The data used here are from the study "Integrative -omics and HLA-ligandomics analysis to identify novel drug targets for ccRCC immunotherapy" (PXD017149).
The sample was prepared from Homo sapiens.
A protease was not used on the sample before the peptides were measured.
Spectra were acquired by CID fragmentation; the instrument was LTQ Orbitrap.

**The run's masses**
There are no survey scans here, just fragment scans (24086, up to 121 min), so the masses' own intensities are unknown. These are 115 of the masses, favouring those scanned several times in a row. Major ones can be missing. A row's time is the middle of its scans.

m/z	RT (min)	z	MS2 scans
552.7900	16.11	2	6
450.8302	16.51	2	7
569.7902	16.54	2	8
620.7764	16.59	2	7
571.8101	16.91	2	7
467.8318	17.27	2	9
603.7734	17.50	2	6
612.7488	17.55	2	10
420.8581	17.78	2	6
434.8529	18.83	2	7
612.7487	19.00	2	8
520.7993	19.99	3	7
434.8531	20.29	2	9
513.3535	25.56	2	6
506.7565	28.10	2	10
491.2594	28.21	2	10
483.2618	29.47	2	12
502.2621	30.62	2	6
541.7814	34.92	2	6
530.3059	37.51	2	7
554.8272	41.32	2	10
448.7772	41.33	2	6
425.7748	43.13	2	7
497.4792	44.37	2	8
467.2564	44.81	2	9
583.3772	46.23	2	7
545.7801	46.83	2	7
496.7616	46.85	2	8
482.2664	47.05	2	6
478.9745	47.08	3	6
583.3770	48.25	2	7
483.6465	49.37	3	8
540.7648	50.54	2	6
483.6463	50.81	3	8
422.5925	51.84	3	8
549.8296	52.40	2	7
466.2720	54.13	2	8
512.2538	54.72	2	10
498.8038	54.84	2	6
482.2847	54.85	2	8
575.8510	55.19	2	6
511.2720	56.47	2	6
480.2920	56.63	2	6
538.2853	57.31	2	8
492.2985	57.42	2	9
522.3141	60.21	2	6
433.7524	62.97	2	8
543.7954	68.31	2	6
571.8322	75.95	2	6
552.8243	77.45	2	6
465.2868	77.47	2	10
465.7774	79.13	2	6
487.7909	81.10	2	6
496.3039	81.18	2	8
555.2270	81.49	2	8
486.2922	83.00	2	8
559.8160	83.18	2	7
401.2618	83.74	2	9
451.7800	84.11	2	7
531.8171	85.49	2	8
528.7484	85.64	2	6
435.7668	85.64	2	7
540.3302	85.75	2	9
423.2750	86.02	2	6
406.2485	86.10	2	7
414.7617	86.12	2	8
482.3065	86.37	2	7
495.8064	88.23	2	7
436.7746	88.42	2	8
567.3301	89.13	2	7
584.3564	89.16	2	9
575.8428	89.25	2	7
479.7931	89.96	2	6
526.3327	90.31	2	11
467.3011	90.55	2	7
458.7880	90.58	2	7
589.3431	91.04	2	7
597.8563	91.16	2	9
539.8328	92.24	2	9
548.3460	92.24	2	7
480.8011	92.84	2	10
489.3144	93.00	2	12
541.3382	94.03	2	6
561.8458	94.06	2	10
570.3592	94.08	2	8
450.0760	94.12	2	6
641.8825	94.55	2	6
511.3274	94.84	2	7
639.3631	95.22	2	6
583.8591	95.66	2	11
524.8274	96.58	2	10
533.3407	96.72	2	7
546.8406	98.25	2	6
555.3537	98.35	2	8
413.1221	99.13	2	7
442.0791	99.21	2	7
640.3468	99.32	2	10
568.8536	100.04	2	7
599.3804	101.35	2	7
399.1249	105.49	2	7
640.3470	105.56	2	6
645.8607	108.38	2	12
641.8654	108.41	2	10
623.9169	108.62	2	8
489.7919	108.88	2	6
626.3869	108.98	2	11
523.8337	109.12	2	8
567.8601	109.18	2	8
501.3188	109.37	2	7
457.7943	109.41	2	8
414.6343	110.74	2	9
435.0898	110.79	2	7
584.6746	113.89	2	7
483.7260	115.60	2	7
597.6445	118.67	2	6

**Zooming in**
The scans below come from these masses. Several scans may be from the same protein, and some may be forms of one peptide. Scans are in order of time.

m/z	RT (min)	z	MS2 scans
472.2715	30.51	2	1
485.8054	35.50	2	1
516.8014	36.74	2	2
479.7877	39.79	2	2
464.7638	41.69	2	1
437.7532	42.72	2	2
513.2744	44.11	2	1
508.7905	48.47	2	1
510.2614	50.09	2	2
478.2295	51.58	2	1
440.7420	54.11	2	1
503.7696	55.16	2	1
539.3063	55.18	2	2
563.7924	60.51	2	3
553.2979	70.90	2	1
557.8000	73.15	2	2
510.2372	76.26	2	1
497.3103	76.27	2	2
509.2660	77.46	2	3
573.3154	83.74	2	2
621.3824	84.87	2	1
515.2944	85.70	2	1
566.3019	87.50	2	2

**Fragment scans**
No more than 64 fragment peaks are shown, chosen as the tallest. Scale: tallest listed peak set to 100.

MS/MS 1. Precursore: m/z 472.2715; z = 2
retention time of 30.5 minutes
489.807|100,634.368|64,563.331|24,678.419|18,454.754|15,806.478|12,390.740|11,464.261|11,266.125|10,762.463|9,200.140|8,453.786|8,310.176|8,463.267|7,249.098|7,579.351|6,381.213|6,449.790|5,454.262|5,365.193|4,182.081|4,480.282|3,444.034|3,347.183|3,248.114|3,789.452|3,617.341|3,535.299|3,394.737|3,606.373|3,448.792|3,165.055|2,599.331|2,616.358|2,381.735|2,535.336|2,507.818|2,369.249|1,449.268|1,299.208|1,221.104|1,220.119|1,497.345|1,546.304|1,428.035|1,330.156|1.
Candidates:
  HQVVVAKY [0.99]
Source protein: WD repeat-containing protein 1 (WDR1, O75083)
Peak labels:
489.807|100 = ?,634.368|64 = b6,563.331|24 = b5,678.419|18 = y6,454.754|15 = ?,806.478|12 = y7,390.740|11 = ?,464.261|11 = b4,266.125|10 = b2,762.463|9 = b7,200.140|8 = int AK,453.786|8 = ?,310.176|8 = y2,463.267|7 = prec-18^2+,249.098|7 = b2-17,579.351|6 = y5,381.213|6 = y3,449.790|5 = ?,454.262|5 = ?,365.193|4 = b3,182.081|4 = y1,480.282|3 = y4,444.034|3 = ?,347.183|3 = b3-18,248.114|3 = b2-18,789.452|3 = y7-17,617.341|3 = b6-17,535.299|3 = ?,394.737|3 = ?,606.373|3 = a6,448.792|3 = ?,165.055|2 = ?,599.331|2 = ?,616.358|2 = b6-18,381.735|2 = b7^2+,535.336|2 = a5,507.818|2 = ?,369.249|1 = int VVVA,449.268|1 = ?,299.208|1 = int VAK,221.104|1 = ?,220.119|1 = ?,497.345|1 = ?,546.304|1 = b5-17,428.035|1 = ?,330.156|1 = ?.

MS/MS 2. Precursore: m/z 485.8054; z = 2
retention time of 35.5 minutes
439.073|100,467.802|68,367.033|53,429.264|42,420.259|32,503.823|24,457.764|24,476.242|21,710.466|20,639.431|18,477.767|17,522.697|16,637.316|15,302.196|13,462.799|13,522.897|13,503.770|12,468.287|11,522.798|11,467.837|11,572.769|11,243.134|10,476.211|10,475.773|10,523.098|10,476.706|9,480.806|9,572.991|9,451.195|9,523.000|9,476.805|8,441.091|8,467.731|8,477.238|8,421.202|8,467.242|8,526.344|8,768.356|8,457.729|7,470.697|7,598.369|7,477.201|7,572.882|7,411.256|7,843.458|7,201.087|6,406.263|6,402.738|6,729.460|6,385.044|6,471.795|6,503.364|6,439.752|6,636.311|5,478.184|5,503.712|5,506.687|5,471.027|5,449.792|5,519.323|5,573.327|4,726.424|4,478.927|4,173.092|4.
Candidates:
  LQRKIAEL [0.90]
  LQRKLAEL [0.05]
Mass alone cannot separate the I and L versions.
Source protein: Microtubule-associated protein 1B (MAP1B, P46821) (or a close relative)
Peak labels (first sequence):
439.073|100 = ?,467.802|68 = ?,367.033|53 = ?,429.264|42 = y7^2+,420.259|32 = b7^2+,503.823|24 = ?,457.764|24 = ?,476.242|21 = ?,710.466|20 = b6,639.431|18 = b5,477.767|17 = ?,522.697|16 = ?,637.316|15 = ?,302.196|13 = ?,462.799|13 = ?,522.897|13 = ?,503.770|12 = ?,468.287|11 = ?,522.798|11 = ?,467.837|11 = ?,572.769|11 = ?,243.134|10 = y2-18,476.211|10 = ?,475.773|10 = ?,523.098|10 = ?,476.706|9 = ?,480.806|9 = ?,572.991|9 = ?,451.195|9 = ?,523.000|9 = ?,476.805|8 = prec-18^2+,441.091|8 = ?,467.731|8 = ?,477.238|8 = ?,421.202|8 = ?,467.242|8 = ?,526.344|8 = b4,768.356|8 = ?,457.729|7 = ?,470.697|7 = ?,598.369|7 = ?,477.201|7 = ?,572.882|7 = ?,411.256|7 = b7-18^2+,843.458|7 = ?,201.087|6 = ?,406.263|6 = ?,402.738|6 = ?,729.460|6 = y6,385.044|6 = ?,471.795|6 = ?,503.364|6 = ?,439.752|6 = ?,636.311|5 = ?,478.184|5 = ?,503.712|5 = ?,506.687|5 = ?,471.027|5 = ?,449.792|5 = ?,519.323|5 = ?,573.327|4 = ?,726.424|4 = ?,478.927|4 = ?,173.092|4 = ?.

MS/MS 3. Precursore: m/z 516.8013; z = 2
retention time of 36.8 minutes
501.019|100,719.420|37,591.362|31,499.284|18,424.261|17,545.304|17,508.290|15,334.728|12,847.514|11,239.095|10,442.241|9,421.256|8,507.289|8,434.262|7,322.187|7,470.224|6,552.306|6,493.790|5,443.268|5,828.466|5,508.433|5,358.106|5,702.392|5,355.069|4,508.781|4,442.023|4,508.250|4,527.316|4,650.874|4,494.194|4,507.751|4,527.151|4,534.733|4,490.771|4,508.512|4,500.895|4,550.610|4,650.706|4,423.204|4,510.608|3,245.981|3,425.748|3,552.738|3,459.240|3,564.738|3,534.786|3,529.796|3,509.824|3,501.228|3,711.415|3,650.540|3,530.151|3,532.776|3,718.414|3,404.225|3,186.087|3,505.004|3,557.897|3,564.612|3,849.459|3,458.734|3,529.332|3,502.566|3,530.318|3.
Candidates:
  GQKQGIVRF [0.99]
Source protein: CAP-Gly domain-containing linker protein 3 (CLIP3, Q96DZ5)
Peak labels:
501.019|100 = ?,719.420|37 = y6,591.362|31 = y5,499.284|18 = ?,424.261|17 = y7^2+,545.304|17 = ?,508.290|15 = prec-17^2+,334.728|12 = ?,847.514|11 = y7,239.095|10 = ?,442.241|9 = b4,421.256|8 = y3,507.289|8 = ?,434.262|7 = b8^2+,322.187|7 = y2,470.224|6 = ?,552.306|6 = ?,493.790|5 = ?,443.268|5 = ?,828.466|5 = ?,508.433|5 = ?,358.106|5 = ?,702.392|5 = y6-17,355.069|4 = ?,508.781|4 = ?,442.023|4 = ?,508.250|4 = ?,527.316|4 = ?,650.874|4 = ?,494.194|4 = ?,507.751|4 = ?,527.151|4 = ?,534.733|4 = ?,490.771|4 = ?,508.512|4 = ?,500.895|4 = ?,550.610|4 = ?,650.706|4 = ?,423.204|4 = ?,510.608|3 = ?,245.981|3 = ?,425.748|3 = b8-17^2+,552.738|3 = ?,459.240|3 = ?,564.738|3 = ?,534.786|3 = ?,529.796|3 = ?,509.824|3 = ?,501.228|3 = ?,711.415|3 = b7,650.540|3 = ?,530.151|3 = ?,532.776|3 = ?,718.414|3 = ?,404.225|3 = y3-17,186.087|3 = b2,505.004|3 = ?,557.897|3 = ?,564.612|3 = ?,849.459|3 = ?,458.734|3 = ?,529.332|3 = ?,502.566|3 = ?,530.318|3 = ?.

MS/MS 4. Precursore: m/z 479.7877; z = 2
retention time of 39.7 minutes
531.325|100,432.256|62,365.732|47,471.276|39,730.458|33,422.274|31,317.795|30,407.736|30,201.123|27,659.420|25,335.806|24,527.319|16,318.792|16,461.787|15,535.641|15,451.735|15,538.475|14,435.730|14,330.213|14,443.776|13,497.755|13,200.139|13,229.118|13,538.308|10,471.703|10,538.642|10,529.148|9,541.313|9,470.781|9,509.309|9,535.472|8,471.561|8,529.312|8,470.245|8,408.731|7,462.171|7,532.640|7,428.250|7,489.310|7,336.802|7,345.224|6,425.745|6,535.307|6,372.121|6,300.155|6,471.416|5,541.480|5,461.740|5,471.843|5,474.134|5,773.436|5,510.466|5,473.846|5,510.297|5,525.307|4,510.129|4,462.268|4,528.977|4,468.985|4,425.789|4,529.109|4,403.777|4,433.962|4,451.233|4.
Candidates:
  DIAKVSIGR [0.99]
Source protein: Phospholipid phosphatase 3 (PLPP3, O14495)
Peak labels:
531.325|100 = y5,432.256|62 = y4,365.732|47 = y7^2+,471.276|39 = prec-17^2+,730.458|33 = y7,422.274|31 = y8^2+,317.795|30 = ?,407.736|30 = ?,201.123|27 = a2,659.420|25 = y6,335.806|24 = ?,527.319|16 = b5,318.792|16 = ?,461.787|15 = ?,535.641|15 = ?,451.735|15 = ?,538.475|14 = ?,435.730|14 = ?,330.213|14 = y6^2+,443.776|13 = ?,497.755|13 = ?,200.139|13 = int AK,229.118|13 = b2,538.308|10 = ?,471.703|10 = ?,538.642|10 = ?,529.148|9 = ?,541.313|9 = ?,470.781|9 = prec-18^2+,509.309|9 = b5-18,535.472|8 = ?,471.561|8 = ?,529.312|8 = ?,470.245|8 = ?,408.731|7 = ?,462.171|7 = ?,532.640|7 = ?,428.250|7 = b4,489.310|7 = ?,336.802|7 = ?,345.224|6 = y3,425.745|6 = ?,535.307|6 = ?,372.121|6 = ?,300.155|6 = b3,471.416|5 = ?,541.480|5 = ?,461.740|5 = ?,471.843|5 = ?,474.134|5 = ?,773.436|5 = ?,510.466|5 = ?,473.846|5 = ?,510.297|5 = b5-17,525.307|4 = ?,510.129|4 = ?,462.268|4 = ?,528.977|4 = ?,468.985|4 = ?,425.789|4 = ?,529.109|4 = ?,403.777|4 = ?,433.962|4 = ?,451.233|4 = ?.

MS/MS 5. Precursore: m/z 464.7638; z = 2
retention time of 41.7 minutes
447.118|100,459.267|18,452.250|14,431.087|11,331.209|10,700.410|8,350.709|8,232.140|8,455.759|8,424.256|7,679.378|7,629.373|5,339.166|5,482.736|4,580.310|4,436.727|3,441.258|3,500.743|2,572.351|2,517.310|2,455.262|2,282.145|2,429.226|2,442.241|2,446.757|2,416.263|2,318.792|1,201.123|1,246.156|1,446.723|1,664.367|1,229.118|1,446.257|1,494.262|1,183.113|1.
Candidates:
  EVAGLQVGR [0.99]
Source protein: Phosphatidylinositol 3,4,5-trisphosphate-dependent Rac exchanger 1 protein (PREX1, Q8TCU6)
Peak labels:
447.118|100 = ?,459.267|18 = y4,452.250|14 = b5-18,431.087|11 = ?,331.209|10 = y3,700.410|8 = y7,350.709|8 = y7^2+,232.140|8 = y2,455.759|8 = prec-18^2+,424.256|7 = ?,679.378|7 = b7-18,629.373|5 = y6,339.166|5 = b4-18,482.736|4 = ?,580.310|4 = b6-18,436.727|3 = ?,441.258|3 = y4-18,500.743|2 = ?,572.351|2 = y5,517.310|2 = ?,455.262|2 = ?,282.145|2 = b3-18,429.226|2 = ?,442.241|2 = y4-17,446.757|2 = ?,416.263|2 = ?,318.792|1 = ?,201.123|1 = a2,246.156|1 = ?,446.723|1 = ?,664.367|1 = ?,229.118|1 = b2,446.257|1 = ?,494.262|1 = ?,183.113|1 = ?.

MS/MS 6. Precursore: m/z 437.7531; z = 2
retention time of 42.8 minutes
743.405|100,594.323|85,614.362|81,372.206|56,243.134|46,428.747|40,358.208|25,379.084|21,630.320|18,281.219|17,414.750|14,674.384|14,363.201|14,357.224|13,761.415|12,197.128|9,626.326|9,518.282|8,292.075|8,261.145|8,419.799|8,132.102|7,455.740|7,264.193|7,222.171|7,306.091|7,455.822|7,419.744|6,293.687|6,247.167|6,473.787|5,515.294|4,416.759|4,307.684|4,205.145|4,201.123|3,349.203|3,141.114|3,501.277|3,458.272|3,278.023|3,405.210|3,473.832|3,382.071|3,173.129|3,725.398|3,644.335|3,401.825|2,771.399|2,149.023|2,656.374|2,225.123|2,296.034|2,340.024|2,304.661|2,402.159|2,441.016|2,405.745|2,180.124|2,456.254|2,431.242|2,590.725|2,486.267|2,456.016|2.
Candidates:
  LSRTGVEL [0.99]
Source protein: Filamin-A (FLNA, P21333)
Peak labels:
743.405|100 = b7,594.323|85 = ?,614.362|81 = b6,372.206|56 = b7^2+,243.134|46 = y2-18,428.747|40 = prec-18^2+,358.208|25 = ?,379.084|21 = ?,630.320|18 = ?,281.219|17 = ?,414.750|14 = ?,674.384|14 = y6,363.201|14 = b7-18^2+,357.224|13 = b3,761.415|12 = y7,197.128|9 = ?,626.326|9 = ?,518.282|8 = y5,292.075|8 = ?,261.145|8 = y2,419.799|8 = ?,132.102|7 = y1,455.740|7 = ?,264.193|7 = ?,222.171|7 = ?,306.091|7 = ?,455.822|7 = ?,419.744|6 = ?,293.687|6 = ?,247.167|6 = ?,473.787|5 = ?,515.294|4 = b5,416.759|4 = ?,307.684|4 = b6^2+,205.145|4 = ?,201.123|3 = b2,349.203|3 = ?,141.114|3 = ?,501.277|3 = ?,458.272|3 = b4,278.023|3 = ?,405.210|3 = ?,473.832|3 = ?,382.071|3 = ?,173.129|3 = a2,725.398|3 = b7-18,644.335|3 = ?,401.825|2 = ?,771.399|2 = ?,149.023|2 = ?,656.374|2 = y6-18,225.123|2 = ?,296.034|2 = ?,340.024|2 = ?,304.661|2 = ?,402.159|2 = ?,441.016|2 = ?,405.745|2 = ?,180.124|2 = ?,456.254|2 = ?,431.242|2 = ?,590.725|2 = ?,486.267|2 = ?,456.016|2 = ?.

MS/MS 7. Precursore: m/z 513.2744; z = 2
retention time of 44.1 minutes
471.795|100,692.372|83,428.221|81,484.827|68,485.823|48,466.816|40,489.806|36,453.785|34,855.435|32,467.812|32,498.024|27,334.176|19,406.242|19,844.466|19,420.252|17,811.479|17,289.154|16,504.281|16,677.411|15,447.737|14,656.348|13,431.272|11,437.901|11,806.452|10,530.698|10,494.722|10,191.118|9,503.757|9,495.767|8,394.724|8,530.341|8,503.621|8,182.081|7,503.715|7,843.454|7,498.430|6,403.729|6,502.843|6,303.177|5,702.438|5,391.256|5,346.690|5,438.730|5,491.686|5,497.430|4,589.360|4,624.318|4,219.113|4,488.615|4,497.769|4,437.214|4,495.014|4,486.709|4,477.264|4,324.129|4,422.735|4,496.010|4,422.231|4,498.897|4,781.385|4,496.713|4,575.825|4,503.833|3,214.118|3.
Candidates:
  AVYPVRSAY [0.35]
Source protein: Myelin-associated neurite-outgrowth inhibitor (FAM168B, A1KXE4), if the peptide is right
Peak labels:
471.795|100 = ?,692.372|83 = y6,428.221|81 = y7^2+,484.827|68 = ?,485.823|48 = ?,466.816|40 = ?,489.806|36 = ?,453.785|34 = ?,855.435|32 = y7,467.812|32 = ?,498.024|27 = ?,334.176|19 = b3,406.242|19 = ?,844.466|19 = b8,420.252|17 = ?,811.479|17 = ?,289.154|16 = ?,504.281|16 = ?,677.411|15 = ?,447.737|14 = ?,656.348|13 = ?,431.272|11 = ?,437.901|11 = ?,806.452|10 = ?,530.698|10 = ?,494.722|10 = ?,191.118|9 = ?,503.757|9 = ?,495.767|8 = ?,394.724|8 = ?,530.341|8 = ?,503.621|8 = ?,182.081|7 = y1,503.715|7 = ?,843.454|7 = ?,498.430|6 = ?,403.729|6 = ?,502.843|6 = ?,303.177|5 = ?,702.438|5 = ?,391.256|5 = ?,346.690|5 = y6^2+,438.730|5 = ?,491.686|5 = ?,497.430|4 = ?,589.360|4 = ?,624.318|4 = ?,219.113|4 = ?,488.615|4 = ?,497.769|4 = ?,437.214|4 = ?,495.014|4 = ?,486.709|4 = ?,477.264|4 = ?,324.129|4 = ?,422.735|4 = b8^2+,496.010|4 = ?,422.231|4 = ?,498.897|4 = ?,781.385|4 = ?,496.713|4 = ?,575.825|4 = ?,503.833|3 = ?,214.118|3 = ?.
Probable co-eluting peptide: GEHLKTDLL, 2+, precursor 513.28. Ions: b3 324.129, b4 437.214, y6 702.438, b7 781.385

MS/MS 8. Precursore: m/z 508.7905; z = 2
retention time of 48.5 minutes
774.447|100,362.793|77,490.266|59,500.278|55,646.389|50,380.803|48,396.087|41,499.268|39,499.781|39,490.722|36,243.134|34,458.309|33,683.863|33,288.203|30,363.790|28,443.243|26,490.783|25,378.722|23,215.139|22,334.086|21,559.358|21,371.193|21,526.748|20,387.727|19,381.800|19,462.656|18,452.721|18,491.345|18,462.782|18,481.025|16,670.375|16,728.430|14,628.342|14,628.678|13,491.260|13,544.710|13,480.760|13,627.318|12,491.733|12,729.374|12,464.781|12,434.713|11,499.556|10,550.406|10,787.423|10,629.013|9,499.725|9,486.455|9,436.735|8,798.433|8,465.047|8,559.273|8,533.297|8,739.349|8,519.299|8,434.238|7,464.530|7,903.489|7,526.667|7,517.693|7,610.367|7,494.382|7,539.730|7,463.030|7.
Candidates:
  IEQSTGIRL [0.99]
Source protein: Methionine synthase (MTR, Q99707)
Peak labels:
774.447|100 = y7,362.793|77 = ?,490.266|59 = ?,500.278|55 = prec-17^2+,646.389|50 = y6,380.803|48 = ?,396.087|41 = ?,499.268|39 = ?,499.781|39 = prec-18^2+,490.722|36 = ?,243.134|34 = b2,458.309|33 = y4,683.863|33 = ?,288.203|30 = y2,363.790|28 = ?,443.243|26 = b8^2+,490.783|25 = ?,378.722|23 = y7-18^2+,215.139|22 = a2,334.086|21 = ?,559.358|21 = y5,371.193|21 = b3,526.748|20 = ?,387.727|19 = y7^2+,381.800|19 = ?,462.656|18 = ?,452.721|18 = ?,491.345|18 = ?,462.782|18 = ?,481.025|16 = ?,670.375|16 = ?,728.430|14 = ?,628.342|14 = ?,628.678|13 = ?,491.260|13 = ?,544.710|13 = ?,480.760|13 = ?,627.318|12 = ?,491.733|12 = ?,729.374|12 = b7,464.781|12 = ?,434.713|11 = ?,499.556|10 = ?,550.406|10 = ?,787.423|10 = ?,629.013|9 = ?,499.725|9 = ?,486.455|9 = ?,436.735|8 = ?,798.433|8 = ?,465.047|8 = ?,559.273|8 = b5,533.297|8 = ?,739.349|8 = ?,519.299|8 = ?,434.238|7 = b8-18^2+,464.530|7 = ?,903.489|7 = y8,526.667|7 = ?,517.693|7 = ?,610.367|7 = ?,494.382|7 = ?,539.730|7 = ?,463.030|7 = ?.

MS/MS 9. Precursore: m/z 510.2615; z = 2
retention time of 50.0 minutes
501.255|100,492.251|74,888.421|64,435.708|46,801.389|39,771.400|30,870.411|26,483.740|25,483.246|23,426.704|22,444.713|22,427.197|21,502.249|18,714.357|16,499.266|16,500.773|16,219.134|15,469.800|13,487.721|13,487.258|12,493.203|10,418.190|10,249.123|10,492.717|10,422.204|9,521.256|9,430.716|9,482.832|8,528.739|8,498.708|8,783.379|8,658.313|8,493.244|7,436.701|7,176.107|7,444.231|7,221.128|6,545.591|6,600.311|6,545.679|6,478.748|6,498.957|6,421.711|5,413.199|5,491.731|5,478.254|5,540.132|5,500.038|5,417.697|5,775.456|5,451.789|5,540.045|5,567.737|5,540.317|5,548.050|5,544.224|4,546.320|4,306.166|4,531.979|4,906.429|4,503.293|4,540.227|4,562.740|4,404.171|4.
Candidates:
  FTIHTNSSL [0.99]
Source protein: Retinoid-binding protein 7 (RBP7, Q96R05)
Peak labels:
501.255|100 = prec-18^2+,492.251|74 = ?,888.421|64 = b8,435.708|46 = b8-18^2+,801.389|39 = b7,771.400|30 = y7,870.411|26 = b8-18,483.740|25 = ?,483.246|23 = ?,426.704|22 = ?,444.713|22 = b8^2+,427.197|21 = ?,502.249|18 = ?,714.357|16 = b6,499.266|16 = b4,500.773|16 = ?,219.134|15 = y2,469.800|13 = ?,487.721|13 = ?,487.258|12 = ?,493.203|10 = ?,418.190|10 = ?,249.123|10 = b2,492.717|10 = ?,422.204|9 = ?,521.256|9 = y5,430.716|9 = ?,482.832|8 = ?,528.739|8 = ?,498.708|8 = ?,783.379|8 = b7-18,658.313|8 = y6,493.244|7 = ?,436.701|7 = ?,176.107|7 = ?,444.231|7 = ?,221.128|6 = a2,545.591|6 = ?,600.311|6 = b5,545.679|6 = ?,478.748|6 = ?,498.957|6 = ?,421.711|5 = ?,413.199|5 = ?,491.731|5 = ?,478.254|5 = ?,540.132|5 = ?,500.038|5 = ?,417.697|5 = ?,775.456|5 = ?,451.789|5 = ?,540.045|5 = ?,567.737|5 = ?,540.317|5 = ?,548.050|5 = ?,544.224|4 = ?,546.320|4 = ?,306.166|4 = y3,531.979|4 = ?,906.429|4 = ?,503.293|4 = ?,540.227|4 = ?,562.740|4 = ?,404.171|4 = ?.

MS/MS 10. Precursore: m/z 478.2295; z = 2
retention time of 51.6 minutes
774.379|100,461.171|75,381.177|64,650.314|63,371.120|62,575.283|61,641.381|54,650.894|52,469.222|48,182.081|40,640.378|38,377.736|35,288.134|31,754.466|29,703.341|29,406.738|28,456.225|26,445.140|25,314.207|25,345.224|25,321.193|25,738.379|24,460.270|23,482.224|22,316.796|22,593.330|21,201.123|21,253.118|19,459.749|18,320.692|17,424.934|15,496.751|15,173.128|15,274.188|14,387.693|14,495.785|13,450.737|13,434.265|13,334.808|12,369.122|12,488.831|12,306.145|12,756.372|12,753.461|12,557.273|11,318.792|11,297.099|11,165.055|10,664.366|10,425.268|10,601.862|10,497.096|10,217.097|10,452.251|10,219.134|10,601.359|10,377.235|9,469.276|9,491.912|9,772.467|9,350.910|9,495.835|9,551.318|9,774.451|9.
Candidates:
  FSAPATQAY [0.99]
Source protein: Tensin-1 (TNS1, Q9HBL0)
Peak labels:
774.379|100 = b8,461.171|75 = ?,381.177|64 = y3,650.314|63 = y6,371.120|62 = ?,575.283|61 = b6,641.381|54 = ?,650.894|52 = ?,469.222|48 = prec-18^2+,182.081|40 = y1,640.378|38 = ?,377.736|35 = ?,288.134|31 = b3-18,754.466|29 = ?,703.341|29 = b7,406.738|28 = ?,456.225|26 = b5-18,445.140|25 = ?,314.207|25 = ?,345.224|25 = ?,321.193|25 = ?,738.379|24 = ?,460.270|23 = ?,482.224|22 = y4,316.796|22 = ?,593.330|21 = ?,201.123|21 = ?,253.118|19 = y2,459.749|18 = ?,320.692|17 = ?,424.934|15 = ?,496.751|15 = ?,173.128|15 = ?,274.188|14 = ?,387.693|14 = ?,495.785|13 = ?,450.737|13 = ?,434.265|13 = ?,334.808|12 = ?,369.122|12 = ?,488.831|12 = ?,306.145|12 = b3,756.372|12 = b8-18,753.461|12 = ?,557.273|11 = b6-18,318.792|11 = ?,297.099|11 = ?,165.055|10 = ?,664.366|10 = ?,425.268|10 = ?,601.862|10 = ?,497.096|10 = ?,217.097|10 = b2-18,452.251|10 = ?,219.134|10 = ?,601.359|10 = ?,377.235|9 = ?,469.276|9 = ?,491.912|9 = ?,772.467|9 = ?,350.910|9 = ?,495.835|9 = ?,551.318|9 = ?,774.451|9 = ?.

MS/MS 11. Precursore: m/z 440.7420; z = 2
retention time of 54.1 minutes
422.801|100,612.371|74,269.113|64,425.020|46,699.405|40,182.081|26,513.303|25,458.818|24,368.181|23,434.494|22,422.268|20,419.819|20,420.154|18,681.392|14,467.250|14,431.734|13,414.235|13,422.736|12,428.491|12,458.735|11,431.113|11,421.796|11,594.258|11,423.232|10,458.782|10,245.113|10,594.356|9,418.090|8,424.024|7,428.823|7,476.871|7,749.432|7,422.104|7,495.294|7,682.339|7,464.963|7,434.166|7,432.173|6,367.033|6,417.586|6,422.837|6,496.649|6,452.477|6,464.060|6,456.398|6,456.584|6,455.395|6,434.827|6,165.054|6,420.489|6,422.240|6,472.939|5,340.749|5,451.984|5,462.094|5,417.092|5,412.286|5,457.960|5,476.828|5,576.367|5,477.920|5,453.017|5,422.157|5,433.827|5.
Candidates:
  VVAGSVVSY [0.98]
Source protein: Transmembrane protein 141 (TMEM141, Q96I45)
Peak labels:
422.801|100 = ?,612.371|74 = b7,269.113|64 = y2,425.020|46 = ?,699.405|40 = b8,182.081|26 = y1,513.303|25 = b6,458.818|24 = ?,368.181|23 = y3,434.494|22 = ?,422.268|20 = ?,419.819|20 = ?,420.154|18 = ?,681.392|14 = b8-18,467.250|14 = y4,431.734|13 = prec-18^2+,414.235|13 = b5,422.736|12 = ?,428.491|12 = ?,458.735|11 = ?,431.113|11 = ?,421.796|11 = ?,594.258|11 = ?,423.232|10 = ?,458.782|10 = ?,245.113|10 = ?,594.356|9 = b7-18,418.090|8 = ?,424.024|7 = ?,428.823|7 = ?,476.871|7 = ?,749.432|7 = ?,422.104|7 = ?,495.294|7 = b6-18,682.339|7 = y7,464.963|7 = ?,434.166|7 = ?,432.173|6 = ?,367.033|6 = ?,417.586|6 = ?,422.837|6 = ?,496.649|6 = ?,452.477|6 = ?,464.060|6 = ?,456.398|6 = ?,456.584|6 = ?,455.395|6 = ?,434.827|6 = ?,165.054|6 = ?,420.489|6 = ?,422.240|6 = ?,472.939|5 = ?,340.749|5 = ?,451.984|5 = ?,462.094|5 = ?,417.092|5 = ?,412.286|5 = ?,457.960|5 = ?,476.828|5 = ?,576.367|5 = ?,477.920|5 = ?,453.017|5 = ?,422.157|5 = ?,433.827|5 = ?.

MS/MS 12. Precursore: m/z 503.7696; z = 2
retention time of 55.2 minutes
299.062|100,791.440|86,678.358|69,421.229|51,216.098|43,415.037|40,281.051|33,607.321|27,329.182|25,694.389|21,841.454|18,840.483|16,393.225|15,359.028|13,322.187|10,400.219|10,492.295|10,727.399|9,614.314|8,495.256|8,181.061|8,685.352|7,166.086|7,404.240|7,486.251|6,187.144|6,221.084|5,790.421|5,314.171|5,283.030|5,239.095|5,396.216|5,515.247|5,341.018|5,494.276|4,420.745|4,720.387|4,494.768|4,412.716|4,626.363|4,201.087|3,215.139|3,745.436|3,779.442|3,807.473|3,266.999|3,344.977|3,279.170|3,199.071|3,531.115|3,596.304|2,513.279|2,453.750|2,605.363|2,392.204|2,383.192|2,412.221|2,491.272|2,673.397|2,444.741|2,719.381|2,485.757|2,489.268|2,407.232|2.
Candidates:
  SQIADVARF [0.99]
Source protein: U5 small nuclear ribonucleoprotein 200 kDa helicase (SNRNP200, O75643)
Peak labels:
299.062|100 = ?,791.440|86 = y7,678.358|69 = y6,421.229|51 = b8^2+,216.098|43 = b2,415.037|40 = ?,281.051|33 = ?,607.321|27 = y5,329.182|25 = b3,694.389|21 = ?,841.454|18 = b8,840.483|16 = ?,393.225|15 = y3,359.028|13 = ?,322.187|10 = y2,400.219|10 = b4,492.295|10 = y4,727.399|9 = ?,614.314|8 = b6,495.256|8 = prec-17^2+,181.061|8 = ?,685.352|7 = b7,166.086|7 = y1,404.240|7 = ?,486.251|6 = ?,187.144|6 = ?,221.084|5 = ?,790.421|5 = ?,314.171|5 = ?,283.030|5 = ?,239.095|5 = ?,396.216|5 = ?,515.247|5 = b5,341.018|5 = ?,494.276|4 = ?,420.745|4 = ?,720.387|4 = ?,494.768|4 = prec-18^2+,412.716|4 = b8-17^2+,626.363|4 = ?,201.087|3 = ?,215.139|3 = ?,745.436|3 = ?,779.442|3 = ?,807.473|3 = ?,266.999|3 = ?,344.977|3 = ?,279.170|3 = ?,199.071|3 = b2-17,531.115|3 = ?,596.304|2 = b6-18,513.279|2 = ?,453.750|2 = ?,605.363|2 = ?,392.204|2 = ?,383.192|2 = b4-17,412.221|2 = b8-18^2+,491.272|2 = ?,673.397|2 = ?,444.741|2 = ?,719.381|2 = ?,485.757|2 = ?,489.268|2 = ?,407.232|2 = ?.

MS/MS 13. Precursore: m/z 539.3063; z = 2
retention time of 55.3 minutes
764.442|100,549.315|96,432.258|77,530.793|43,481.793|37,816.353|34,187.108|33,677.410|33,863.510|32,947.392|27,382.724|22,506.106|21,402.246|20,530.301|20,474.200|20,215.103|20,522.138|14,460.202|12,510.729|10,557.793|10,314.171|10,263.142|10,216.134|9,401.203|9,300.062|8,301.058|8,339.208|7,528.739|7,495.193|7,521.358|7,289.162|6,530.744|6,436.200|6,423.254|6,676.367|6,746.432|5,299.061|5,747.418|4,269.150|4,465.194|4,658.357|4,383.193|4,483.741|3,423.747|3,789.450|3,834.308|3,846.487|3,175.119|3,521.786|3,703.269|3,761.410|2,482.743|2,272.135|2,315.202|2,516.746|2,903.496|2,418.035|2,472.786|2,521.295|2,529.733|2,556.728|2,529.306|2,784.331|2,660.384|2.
Candidates:
  DVVSKFLNR [0.99]
Source protein: Serine/threonine-protein phosphatase PP1-beta catalytic subunit (PPP1CB, P62140)
Peak labels:
764.442|100 = y6,549.315|96 = y4,432.258|77 = y7^2+,530.793|43 = prec-17^2+,481.793|37 = y8^2+,816.353|34 = ?,187.108|33 = a2,677.410|33 = y5,863.510|32 = y7,947.392|27 = ?,382.724|22 = y6^2+,506.106|21 = ?,402.246|20 = y3,530.301|20 = prec-18^2+,474.200|20 = ?,215.103|20 = b2,522.138|14 = ?,460.202|12 = ?,510.729|10 = ?,557.793|10 = ?,314.171|10 = b3,263.142|10 = ?,216.134|9 = int SK,401.203|9 = b4,300.062|8 = ?,301.058|8 = ?,339.208|7 = y5^2+,528.739|7 = ?,495.193|7 = ?,521.358|7 = ?,289.162|6 = y2,530.744|6 = ?,436.200|6 = ?,423.254|6 = y7-18^2+,676.367|6 = b6,746.432|5 = y6-18,299.061|5 = ?,747.418|4 = y6-17,269.150|4 = ?,465.194|4 = ?,658.357|4 = b6-18,383.193|4 = b4-18,483.741|3 = ?,423.747|3 = y7-17^2+,789.450|3 = b7,834.308|3 = ?,846.487|3 = y7-17,175.119|3 = y1,521.786|3 = ?,703.269|3 = ?,761.410|2 = ?,482.743|2 = ?,272.135|2 = y2-17,315.202|2 = int VSK,516.746|2 = ?,903.496|2 = b8,418.035|2 = ?,472.786|2 = y8-18^2+,521.295|2 = ?,529.733|2 = ?,556.728|2 = ?,529.306|2 = ?,784.331|2 = ?,660.384|2 = y5-17.

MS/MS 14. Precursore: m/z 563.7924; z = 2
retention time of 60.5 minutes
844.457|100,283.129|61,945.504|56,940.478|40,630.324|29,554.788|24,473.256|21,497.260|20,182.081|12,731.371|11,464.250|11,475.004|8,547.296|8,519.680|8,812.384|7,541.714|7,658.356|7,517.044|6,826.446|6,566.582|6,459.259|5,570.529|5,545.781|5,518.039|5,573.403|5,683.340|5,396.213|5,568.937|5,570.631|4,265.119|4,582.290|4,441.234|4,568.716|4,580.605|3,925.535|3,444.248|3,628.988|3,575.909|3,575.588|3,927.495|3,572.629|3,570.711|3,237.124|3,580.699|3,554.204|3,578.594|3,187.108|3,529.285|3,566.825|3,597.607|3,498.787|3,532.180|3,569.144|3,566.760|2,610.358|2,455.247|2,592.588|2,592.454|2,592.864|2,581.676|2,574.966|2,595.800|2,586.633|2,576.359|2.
Candidates:
  SVKEWTITY [0.99]
Source protein: WD repeat-containing protein 1 (WDR1, O75083)
Peak labels:
844.457|100 = b7,283.129|61 = y2,945.504|56 = b8,940.478|40 = y7,630.324|29 = b5,554.788|24 = prec-18^2+,473.256|21 = b8^2+,497.260|20 = y4,182.081|12 = y1,731.371|11 = b6,464.250|11 = b8-18^2+,475.004|8 = ?,547.296|8 = ?,519.680|8 = ?,812.384|7 = y6,541.714|7 = ?,658.356|7 = ?,517.044|6 = ?,826.446|6 = b7-18,566.582|6 = ?,459.259|5 = ?,570.529|5 = ?,545.781|5 = ?,518.039|5 = ?,573.403|5 = ?,683.340|5 = y5,396.213|5 = y3,568.937|5 = ?,570.631|4 = ?,265.119|4 = y2-18,582.290|4 = ?,441.234|4 = ?,568.716|4 = ?,580.605|3 = ?,925.535|3 = ?,444.248|3 = b4,628.988|3 = ?,575.909|3 = ?,575.588|3 = ?,927.495|3 = b8-18,572.629|3 = ?,570.711|3 = ?,237.124|3 = ?,580.699|3 = ?,554.204|3 = ?,578.594|3 = ?,187.108|3 = b2,529.285|3 = ?,566.825|3 = ?,597.607|3 = ?,498.787|3 = ?,532.180|3 = ?,569.144|3 = ?,566.760|2 = ?,610.358|2 = ?,455.247|2 = ?,592.588|2 = ?,592.454|2 = ?,592.864|2 = ?,581.676|2 = ?,574.966|2 = ?,595.800|2 = ?,586.633|2 = ?,576.359|2 = ?.

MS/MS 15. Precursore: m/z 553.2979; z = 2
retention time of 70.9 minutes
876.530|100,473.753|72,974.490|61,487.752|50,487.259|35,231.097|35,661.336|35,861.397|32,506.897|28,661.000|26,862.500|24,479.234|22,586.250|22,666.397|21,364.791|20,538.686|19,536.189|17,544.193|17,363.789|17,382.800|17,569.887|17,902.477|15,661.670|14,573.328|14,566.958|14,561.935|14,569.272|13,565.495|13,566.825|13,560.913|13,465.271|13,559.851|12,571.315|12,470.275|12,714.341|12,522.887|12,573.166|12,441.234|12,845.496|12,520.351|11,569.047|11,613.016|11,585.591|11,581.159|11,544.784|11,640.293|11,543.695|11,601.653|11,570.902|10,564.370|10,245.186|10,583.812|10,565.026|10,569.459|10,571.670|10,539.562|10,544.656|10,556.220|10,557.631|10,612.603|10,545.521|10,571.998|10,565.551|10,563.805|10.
Candidates:
  NEDNLKFIL [0.98]
Source protein: Ragulator complex protein LAMTOR2 (LAMTOR2, Q9Y2Q5)
Peak labels:
876.530|100 = ?,473.753|72 = ?,974.490|61 = b8,487.752|50 = b8^2+,487.259|35 = ?,231.097|35 = ?,661.336|35 = ?,861.397|32 = b7,506.897|28 = ?,661.000|26 = ?,862.500|24 = y7,479.234|22 = b8-17^2+,586.250|22 = b5,666.397|21 = ?,364.791|20 = ?,538.686|19 = ?,536.189|17 = ?,544.193|17 = ?,363.789|17 = ?,382.800|17 = ?,569.887|17 = ?,902.477|15 = ?,661.670|14 = ?,573.328|14 = ?,566.958|14 = ?,561.935|14 = ?,569.272|13 = ?,565.495|13 = ?,566.825|13 = ?,560.913|13 = ?,465.271|13 = ?,559.851|12 = ?,571.315|12 = ?,470.275|12 = ?,714.341|12 = b6,522.887|12 = ?,573.166|12 = ?,441.234|12 = ?,845.496|12 = ?,520.351|11 = y4,569.047|11 = ?,613.016|11 = ?,585.591|11 = ?,581.159|11 = ?,544.784|11 = prec-17^2+,640.293|11 = ?,543.695|11 = ?,601.653|11 = ?,570.902|10 = ?,564.370|10 = ?,245.186|10 = y2,583.812|10 = ?,565.026|10 = ?,569.459|10 = ?,571.670|10 = ?,539.562|10 = ?,544.656|10 = ?,556.220|10 = ?,557.631|10 = ?,612.603|10 = ?,545.521|10 = ?,571.998|10 = ?,565.551|10 = ?,563.805|10 = ?.

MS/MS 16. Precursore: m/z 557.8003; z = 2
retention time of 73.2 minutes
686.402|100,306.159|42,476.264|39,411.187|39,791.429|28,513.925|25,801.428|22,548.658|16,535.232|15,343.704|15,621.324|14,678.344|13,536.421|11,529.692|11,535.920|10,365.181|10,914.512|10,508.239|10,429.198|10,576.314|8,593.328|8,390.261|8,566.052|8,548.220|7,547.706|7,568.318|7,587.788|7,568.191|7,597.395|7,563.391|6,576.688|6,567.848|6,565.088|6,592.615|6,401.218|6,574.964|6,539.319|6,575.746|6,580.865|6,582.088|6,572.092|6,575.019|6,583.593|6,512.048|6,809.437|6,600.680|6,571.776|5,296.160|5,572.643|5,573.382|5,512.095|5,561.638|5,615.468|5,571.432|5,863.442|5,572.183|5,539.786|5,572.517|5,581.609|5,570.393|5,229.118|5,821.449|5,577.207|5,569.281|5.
Candidates:
  EALDPLGIMR [0.95]
Source protein: HCLS1-binding protein 3 (HS1BP3, Q53T59)
Peak labels:
686.402|100 = y6,306.159|42 = y2,476.264|39 = y4,411.187|39 = b4-18,791.429|28 = b8-18,513.925|25 = ?,801.428|22 = y7,548.658|16 = ?,535.232|15 = ?,343.704|15 = y6^2+,621.324|14 = b6-18,678.344|13 = b7-18,536.421|11 = ?,529.692|11 = ?,535.920|10 = ?,365.181|10 = ?,914.512|10 = y8,508.239|10 = b5-18,429.198|10 = b4,576.314|8 = ?,593.328|8 = ?,390.261|8 = ?,566.052|8 = ?,548.220|7 = ?,547.706|7 = ?,568.318|7 = ?,587.788|7 = ?,568.191|7 = ?,597.395|7 = ?,563.391|6 = ?,576.688|6 = ?,567.848|6 = ?,565.088|6 = ?,592.615|6 = ?,401.218|6 = y7^2+,574.964|6 = ?,539.319|6 = ?,575.746|6 = ?,580.865|6 = ?,582.088|6 = ?,572.092|6 = ?,575.019|6 = ?,583.593|6 = ?,512.048|6 = ?,809.437|6 = b8,600.680|6 = ?,571.776|5 = ?,296.160|5 = b3-18,572.643|5 = ?,573.382|5 = ?,512.095|5 = ?,561.638|5 = ?,615.468|5 = ?,571.432|5 = ?,863.442|5 = ?,572.183|5 = ?,539.786|5 = ?,572.517|5 = ?,581.609|5 = ?,570.393|5 = ?,229.118|5 = int LD,821.449|5 = ?,577.207|5 = ?,569.281|5 = ?.

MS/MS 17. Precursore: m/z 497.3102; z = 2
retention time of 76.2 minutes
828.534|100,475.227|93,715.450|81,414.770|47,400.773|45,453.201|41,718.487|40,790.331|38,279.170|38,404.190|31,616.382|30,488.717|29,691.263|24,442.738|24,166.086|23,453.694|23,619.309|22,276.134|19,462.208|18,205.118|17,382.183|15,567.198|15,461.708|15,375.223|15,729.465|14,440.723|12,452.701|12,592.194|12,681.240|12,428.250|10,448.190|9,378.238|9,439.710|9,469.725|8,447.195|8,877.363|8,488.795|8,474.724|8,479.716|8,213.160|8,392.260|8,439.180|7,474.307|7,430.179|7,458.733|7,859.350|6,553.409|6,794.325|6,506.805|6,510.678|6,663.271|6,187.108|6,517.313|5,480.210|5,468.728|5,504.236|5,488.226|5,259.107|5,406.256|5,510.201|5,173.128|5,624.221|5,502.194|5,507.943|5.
Candidates:
  FQKIVVLF [0.99]
Source protein: eIF5-mimic protein 2 (BZW1, Q7L1Q6) (or a close relative)
Peak labels:
828.534|100 = b7,475.227|93 = ?,715.450|81 = b6,414.770|47 = b7^2+,400.773|45 = ?,453.201|41 = ?,718.487|40 = y6,790.331|38 = ?,279.170|38 = y2,404.190|31 = ?,616.382|30 = b5,488.717|29 = ?,691.263|24 = ?,442.738|24 = ?,166.086|23 = y1,453.694|23 = ?,619.309|22 = ?,276.134|19 = b2,462.208|18 = ?,205.118|17 = ?,382.183|15 = ?,567.198|15 = ?,461.708|15 = ?,375.223|15 = ?,729.465|14 = ?,440.723|12 = ?,452.701|12 = ?,592.194|12 = ?,681.240|12 = ?,428.250|10 = ?,448.190|9 = ?,378.238|9 = y3,439.710|9 = ?,469.725|8 = ?,447.195|8 = ?,877.363|8 = ?,488.795|8 = prec-17^2+,474.724|8 = ?,479.716|8 = ?,213.160|8 = ?,392.260|8 = ?,439.180|7 = ?,474.307|7 = ?,430.179|7 = ?,458.733|7 = ?,859.350|6 = ?,553.409|6 = ?,794.325|6 = ?,506.805|6 = ?,510.678|6 = ?,663.271|6 = ?,187.108|6 = ?,517.313|5 = b4,480.210|5 = ?,468.728|5 = ?,504.236|5 = ?,488.226|5 = ?,259.107|5 = b2-17,406.256|5 = b7-17^2+,510.201|5 = ?,173.128|5 = ?,624.221|5 = ?,502.194|5 = ?,507.943|5 = ?.

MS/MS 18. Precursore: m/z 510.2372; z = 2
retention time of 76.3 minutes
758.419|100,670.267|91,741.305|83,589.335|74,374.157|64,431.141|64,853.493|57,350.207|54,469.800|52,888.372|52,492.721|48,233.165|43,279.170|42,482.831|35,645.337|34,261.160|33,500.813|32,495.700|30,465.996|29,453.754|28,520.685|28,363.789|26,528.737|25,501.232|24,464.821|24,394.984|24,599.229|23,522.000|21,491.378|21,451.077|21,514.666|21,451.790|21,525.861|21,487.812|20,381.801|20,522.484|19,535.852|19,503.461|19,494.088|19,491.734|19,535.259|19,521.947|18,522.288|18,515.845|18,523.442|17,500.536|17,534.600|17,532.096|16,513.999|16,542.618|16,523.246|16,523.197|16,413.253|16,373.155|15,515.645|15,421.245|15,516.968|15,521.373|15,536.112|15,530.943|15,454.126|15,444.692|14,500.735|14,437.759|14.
Candidates:
  GEEDPAAAFL [0.99]
Source protein: Clathrin light chain A (CLTA, P09496)
Peak labels:
758.419|100 = ?,670.267|91 = b7,741.305|83 = b8,589.335|74 = y6,374.157|64 = ?,431.141|64 = b4,853.493|57 = ?,350.207|54 = y3,469.800|52 = ?,888.372|52 = b9,492.721|48 = ?,233.165|43 = ?,279.170|42 = y2,482.831|35 = ?,645.337|34 = ?,261.160|33 = y2-18,500.813|32 = ?,495.700|30 = ?,465.996|29 = ?,453.754|28 = ?,520.685|28 = ?,363.789|26 = ?,528.737|25 = ?,501.232|24 = prec-18^2+,464.821|24 = ?,394.984|24 = ?,599.229|23 = b6,522.000|21 = ?,491.378|21 = ?,451.077|21 = ?,514.666|21 = ?,451.790|21 = ?,525.861|21 = ?,487.812|20 = ?,381.801|20 = ?,522.484|19 = ?,535.852|19 = ?,503.461|19 = ?,494.088|19 = ?,491.734|19 = ?,535.259|19 = ?,521.947|18 = ?,522.288|18 = ?,515.845|18 = ?,523.442|17 = ?,500.536|17 = ?,534.600|17 = ?,532.096|16 = ?,513.999|16 = ?,542.618|16 = ?,523.246|16 = ?,523.197|16 = ?,413.253|16 = ?,373.155|15 = ?,515.645|15 = ?,421.245|15 = y4,516.968|15 = ?,521.373|15 = ?,536.112|15 = ?,530.943|15 = ?,454.126|15 = ?,444.692|14 = ?,500.735|14 = ?,437.759|14 = ?.

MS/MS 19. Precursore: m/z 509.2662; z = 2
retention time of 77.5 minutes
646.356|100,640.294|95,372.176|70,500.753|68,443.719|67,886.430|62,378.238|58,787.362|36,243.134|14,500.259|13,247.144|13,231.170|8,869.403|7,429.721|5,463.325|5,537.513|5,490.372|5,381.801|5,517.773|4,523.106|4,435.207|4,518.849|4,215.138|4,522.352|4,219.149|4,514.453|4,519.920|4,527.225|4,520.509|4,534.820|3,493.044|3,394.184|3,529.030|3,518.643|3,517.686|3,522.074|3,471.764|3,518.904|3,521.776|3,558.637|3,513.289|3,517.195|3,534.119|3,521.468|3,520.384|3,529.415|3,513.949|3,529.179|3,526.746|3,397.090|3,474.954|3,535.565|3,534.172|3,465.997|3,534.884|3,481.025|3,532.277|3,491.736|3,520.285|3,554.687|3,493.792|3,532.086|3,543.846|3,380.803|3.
Candidates:
  LEEPGNFVL [0.99]
Source protein: Nesprin-2 (SYNE2, Q8WXH0)
Peak labels:
646.356|100 = y6,640.294|95 = b6,372.176|70 = b3,500.753|68 = prec-17^2+,443.719|67 = ?,886.430|62 = b8,378.238|58 = y3,787.362|36 = b7,243.134|14 = b2,500.259|13 = prec-18^2+,247.144|13 = int FV,231.170|8 = y2,869.403|7 = b8-17,429.721|5 = ?,463.325|5 = ?,537.513|5 = ?,490.372|5 = ?,381.801|5 = ?,517.773|4 = ?,523.106|4 = ?,435.207|4 = ?,518.849|4 = ?,215.138|4 = a2,522.352|4 = ?,219.149|4 = int FV-28,514.453|4 = ?,519.920|4 = ?,527.225|4 = ?,520.509|4 = ?,534.820|3 = ?,493.044|3 = ?,394.184|3 = ?,529.030|3 = ?,518.643|3 = ?,517.686|3 = ?,522.074|3 = ?,471.764|3 = ?,518.904|3 = ?,521.776|3 = ?,558.637|3 = ?,513.289|3 = ?,517.195|3 = ?,534.119|3 = ?,521.468|3 = ?,520.384|3 = ?,529.415|3 = ?,513.949|3 = ?,529.179|3 = ?,526.746|3 = ?,397.090|3 = ?,474.954|3 = ?,535.565|3 = ?,534.172|3 = ?,465.997|3 = ?,534.884|3 = ?,481.025|3 = ?,532.277|3 = y5-17,491.736|3 = ?,520.285|3 = ?,554.687|3 = ?,493.792|3 = ?,532.086|3 = ?,543.846|3 = ?,380.803|3 = ?.

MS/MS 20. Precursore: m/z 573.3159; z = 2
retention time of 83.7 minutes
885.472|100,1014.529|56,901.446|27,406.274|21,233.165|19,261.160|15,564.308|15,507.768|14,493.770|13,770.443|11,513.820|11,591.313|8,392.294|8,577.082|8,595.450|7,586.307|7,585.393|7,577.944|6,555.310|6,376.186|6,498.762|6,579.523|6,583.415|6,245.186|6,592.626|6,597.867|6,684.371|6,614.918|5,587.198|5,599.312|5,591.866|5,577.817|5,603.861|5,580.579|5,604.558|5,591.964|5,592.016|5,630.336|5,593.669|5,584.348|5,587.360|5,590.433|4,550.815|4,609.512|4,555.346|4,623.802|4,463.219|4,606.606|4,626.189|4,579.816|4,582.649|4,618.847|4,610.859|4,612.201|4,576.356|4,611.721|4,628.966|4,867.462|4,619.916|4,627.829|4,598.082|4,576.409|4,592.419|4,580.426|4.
Candidates:
  FLDSKFYLL [0.99]
Source protein: Microtubule-associated protein 1B (MAP1B, P46821)
Peak labels:
885.472|100 = y7,1014.529|56 = b8,901.446|27 = b7,406.274|21 = ?,233.165|19 = a2,261.160|15 = b2,564.308|15 = prec-18^2+,507.768|14 = b8^2+,493.770|13 = ?,770.443|11 = y6,513.820|11 = ?,591.313|8 = b5,392.294|8 = ?,577.082|8 = ?,595.450|7 = ?,586.307|7 = ?,585.393|7 = ?,577.944|6 = ?,555.310|6 = ?,376.186|6 = b3,498.762|6 = b8-18^2+,579.523|6 = ?,583.415|6 = ?,245.186|6 = y2,592.626|6 = ?,597.867|6 = ?,684.371|6 = ?,614.918|5 = ?,587.198|5 = ?,599.312|5 = ?,591.866|5 = ?,577.817|5 = ?,603.861|5 = ?,580.579|5 = ?,604.558|5 = ?,591.964|5 = ?,592.016|5 = ?,630.336|5 = ?,593.669|5 = ?,584.348|5 = ?,587.360|5 = ?,590.433|4 = ?,550.815|4 = ?,609.512|4 = ?,555.346|4 = ?,623.802|4 = ?,463.219|4 = b4,606.606|4 = ?,626.189|4 = ?,579.816|4 = ?,582.649|4 = ?,618.847|4 = ?,610.859|4 = ?,612.201|4 = ?,576.356|4 = ?,611.721|4 = ?,628.966|4 = ?,867.462|4 = y7-18,619.916|4 = ?,627.829|4 = ?,598.082|4 = ?,576.409|4 = ?,592.419|4 = ?,580.426|4 = ?.

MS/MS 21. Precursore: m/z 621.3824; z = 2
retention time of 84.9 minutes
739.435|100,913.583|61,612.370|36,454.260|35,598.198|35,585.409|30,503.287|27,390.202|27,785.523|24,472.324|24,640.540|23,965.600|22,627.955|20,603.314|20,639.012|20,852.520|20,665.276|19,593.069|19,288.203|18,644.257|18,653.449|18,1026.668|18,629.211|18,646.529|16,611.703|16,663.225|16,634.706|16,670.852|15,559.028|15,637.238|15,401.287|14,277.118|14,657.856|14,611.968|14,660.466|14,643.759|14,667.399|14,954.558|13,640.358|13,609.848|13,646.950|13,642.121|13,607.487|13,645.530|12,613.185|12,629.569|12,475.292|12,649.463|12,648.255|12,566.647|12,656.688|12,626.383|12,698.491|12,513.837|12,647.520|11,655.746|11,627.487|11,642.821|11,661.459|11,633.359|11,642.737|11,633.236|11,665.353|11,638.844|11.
Candidates:
  NTIQSIIAIIR [0.99]
Source protein: Guanine nucleotide-binding protein G(i) subunit alpha-1 (GNAI1, P63096) (or a close relative)
Peak labels:
739.435|100 = ?,913.583|61 = y8,612.370|36 = ?,454.260|35 = ?,598.198|35 = ?,585.409|30 = y5,503.287|27 = ?,390.202|27 = ?,785.523|24 = y7,472.324|24 = y4,640.540|23 = ?,965.600|22 = ?,627.955|20 = ?,603.314|20 = ?,639.012|20 = ?,852.520|20 = ?,665.276|19 = ?,593.069|19 = ?,288.203|18 = y2,644.257|18 = ?,653.449|18 = ?,1026.668|18 = y9,629.211|18 = ?,646.529|16 = ?,611.703|16 = ?,663.225|16 = ?,634.706|16 = ?,670.852|15 = ?,559.028|15 = ?,637.238|15 = ?,401.287|14 = y3,277.118|14 = ?,657.856|14 = ?,611.968|14 = ?,660.466|14 = ?,643.759|14 = ?,667.399|14 = ?,954.558|13 = b9,640.358|13 = ?,609.848|13 = ?,646.950|13 = ?,642.121|13 = ?,607.487|13 = ?,645.530|12 = ?,613.185|12 = ?,629.569|12 = ?,475.292|12 = ?,649.463|12 = ?,648.255|12 = ?,566.647|12 = ?,656.688|12 = ?,626.383|12 = ?,698.491|12 = y6,513.837|12 = y9^2+,647.520|11 = ?,655.746|11 = ?,627.487|11 = ?,642.821|11 = ?,661.459|11 = ?,633.359|11 = ?,642.737|11 = ?,633.236|11 = ?,665.353|11 = ?,638.844|11 = ?.

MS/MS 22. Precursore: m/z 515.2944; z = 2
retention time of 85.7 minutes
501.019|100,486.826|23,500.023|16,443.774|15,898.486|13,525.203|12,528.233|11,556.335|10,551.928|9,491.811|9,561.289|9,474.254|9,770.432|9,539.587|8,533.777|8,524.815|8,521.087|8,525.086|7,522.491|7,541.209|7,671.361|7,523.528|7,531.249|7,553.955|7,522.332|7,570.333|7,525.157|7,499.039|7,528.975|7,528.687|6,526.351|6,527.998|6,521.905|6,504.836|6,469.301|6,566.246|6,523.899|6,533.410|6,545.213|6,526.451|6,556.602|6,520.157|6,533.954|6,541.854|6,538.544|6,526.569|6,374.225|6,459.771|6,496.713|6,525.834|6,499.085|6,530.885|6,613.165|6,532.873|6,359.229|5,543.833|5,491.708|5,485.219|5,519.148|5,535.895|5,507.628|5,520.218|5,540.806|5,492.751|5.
Candidates:
  IEILSDVQL [0.90]
Source protein: Putative ribosomal protein uL10-like (RPLP0P6, Q8NHW5) (or a close relative)
Peak labels:
501.019|100 = ?,486.826|23 = ?,500.023|16 = ?,443.774|15 = ?,898.486|13 = b8,525.203|12 = ?,528.233|11 = ?,556.335|10 = b5,551.928|9 = ?,491.811|9 = ?,561.289|9 = y5,474.254|9 = y4,770.432|9 = b7,539.587|8 = ?,533.777|8 = ?,524.815|8 = ?,521.087|8 = ?,525.086|7 = ?,522.491|7 = ?,541.209|7 = ?,671.361|7 = b6,523.528|7 = ?,531.249|7 = ?,553.955|7 = ?,522.332|7 = ?,570.333|7 = ?,525.157|7 = ?,499.039|7 = ?,528.975|7 = ?,528.687|6 = ?,526.351|6 = ?,527.998|6 = ?,521.905|6 = ?,504.836|6 = ?,469.301|6 = b4,566.246|6 = ?,523.899|6 = ?,533.410|6 = ?,545.213|6 = ?,526.451|6 = ?,556.602|6 = ?,520.157|6 = ?,533.954|6 = ?,541.854|6 = ?,538.544|6 = ?,526.569|6 = ?,374.225|6 = ?,459.771|6 = ?,496.713|6 = ?,525.834|6 = ?,499.085|6 = ?,530.885|6 = ?,613.165|6 = ?,532.873|6 = ?,359.229|5 = y3,543.833|5 = ?,491.708|5 = ?,485.219|5 = ?,519.148|5 = ?,535.895|5 = ?,507.628|5 = ?,520.218|5 = ?,540.806|5 = ?,492.751|5 = ?.

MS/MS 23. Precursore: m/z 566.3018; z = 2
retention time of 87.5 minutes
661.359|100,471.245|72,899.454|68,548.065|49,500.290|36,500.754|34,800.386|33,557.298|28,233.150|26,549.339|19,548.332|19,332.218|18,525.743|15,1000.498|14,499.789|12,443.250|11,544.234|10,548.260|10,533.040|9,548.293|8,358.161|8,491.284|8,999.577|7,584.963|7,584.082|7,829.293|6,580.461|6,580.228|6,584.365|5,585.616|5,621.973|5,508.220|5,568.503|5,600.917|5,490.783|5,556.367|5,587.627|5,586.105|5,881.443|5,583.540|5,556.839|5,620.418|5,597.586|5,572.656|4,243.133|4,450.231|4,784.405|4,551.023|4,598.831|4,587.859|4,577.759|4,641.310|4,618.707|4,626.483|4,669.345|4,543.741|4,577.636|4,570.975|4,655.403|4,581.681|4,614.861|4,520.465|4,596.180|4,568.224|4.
Candidates:
  IEDLPTMVTL [0.99]
Source protein: von Willebrand factor (VWF, P04275)
Peak labels:
661.359|100 = y6,471.245|72 = b4,899.454|68 = b8,548.065|49 = ?,500.290|36 = ?,500.754|34 = ?,800.386|33 = b7,557.298|28 = prec-18^2+,233.150|26 = y2,549.339|19 = ?,548.332|19 = ?,332.218|18 = y3,525.743|15 = ?,1000.498|14 = b9,499.789|12 = ?,443.250|11 = a4,544.234|10 = ?,548.260|10 = ?,533.040|9 = ?,548.293|8 = ?,358.161|8 = b3,491.284|8 = ?,999.577|7 = ?,584.963|7 = ?,584.082|7 = ?,829.293|6 = ?,580.461|6 = ?,580.228|6 = ?,584.365|5 = ?,585.616|5 = ?,621.973|5 = ?,508.220|5 = ?,568.503|5 = ?,600.917|5 = ?,490.783|5 = ?,556.367|5 = ?,587.627|5 = ?,586.105|5 = ?,881.443|5 = b8-18,583.540|5 = ?,556.839|5 = ?,620.418|5 = ?,597.586|5 = ?,572.656|4 = ?,243.133|4 = b2,450.231|4 = ?,784.405|4 = ?,551.023|4 = ?,598.831|4 = ?,587.859|4 = ?,577.759|4 = ?,641.310|4 = ?,618.707|4 = ?,626.483|4 = ?,669.345|4 = b6,543.741|4 = ?,577.636|4 = ?,570.975|4 = ?,655.403|4 = ?,581.681|4 = ?,614.861|4 = ?,520.465|4 = ?,596.180|4 = ?,568.224|4 = ?.

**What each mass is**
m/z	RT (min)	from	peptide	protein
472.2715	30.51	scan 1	HQVVVAKY	WDR1
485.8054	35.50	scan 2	LQRKIAEL	MAP1B (or a close relative)
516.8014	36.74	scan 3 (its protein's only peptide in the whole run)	GQKQGIVRF	CLIP3 (rests on one peptide)
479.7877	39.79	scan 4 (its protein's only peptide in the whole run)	DIAKVSIGR	PLPP3 (rests on one peptide)
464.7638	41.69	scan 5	EVAGLQVGR	PREX1
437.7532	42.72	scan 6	LSRTGVEL	FLNA
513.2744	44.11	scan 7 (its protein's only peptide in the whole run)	AVYPVRSAY (only a guess)	FAM168B, if the peptide is right (rests on one peptide)
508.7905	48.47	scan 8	IEQSTGIRL	MTR
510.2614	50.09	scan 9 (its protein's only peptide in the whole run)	FTIHTNSSL	RBP7 (rests on one peptide)
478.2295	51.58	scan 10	FSAPATQAY	TNS1
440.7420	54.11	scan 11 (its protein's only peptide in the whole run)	VVAGSVVSY	TMEM141 (rests on one peptide)
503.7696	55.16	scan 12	SQIADVARF	SNRNP200
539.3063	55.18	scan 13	DVVSKFLNR	PPP1CB
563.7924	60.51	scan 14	SVKEWTITY	WDR1
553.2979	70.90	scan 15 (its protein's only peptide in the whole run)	NEDNLKFIL	LAMTOR2 (rests on one peptide)
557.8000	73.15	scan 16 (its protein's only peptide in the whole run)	EALDPLGIMR	HS1BP3 (rests on one peptide)
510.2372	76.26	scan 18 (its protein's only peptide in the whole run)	GEEDPAAAFL	CLTA (rests on one peptide)
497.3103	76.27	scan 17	FQKIVVLF	BZW1 (or a close relative)
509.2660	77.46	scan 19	LEEPGNFVL	SYNE2
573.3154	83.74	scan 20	FLDSKFYLL	MAP1B
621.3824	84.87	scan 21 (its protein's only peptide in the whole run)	NTIQSIIAIIR	GNAI1 (or a close relative) (rests on one peptide)
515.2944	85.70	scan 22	IEILSDVQL	RPLP0P6 (or a close relative)
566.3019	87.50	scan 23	IEDLPTMVTL	VWF

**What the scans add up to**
- Scans 1 and 14: 2 peptides of WD repeat-containing protein 1 (WDR1, O75083). These scans cover residues 59-66 and 598-606 of its 606 residues.
- Scans 2 and 20: 2 peptides of Microtubule-associated protein 1B (MAP1B, P46821). These scans cover residues 32-40 and 324-331 of its 2468 residues. 1 of the peptides could also come from a close relative.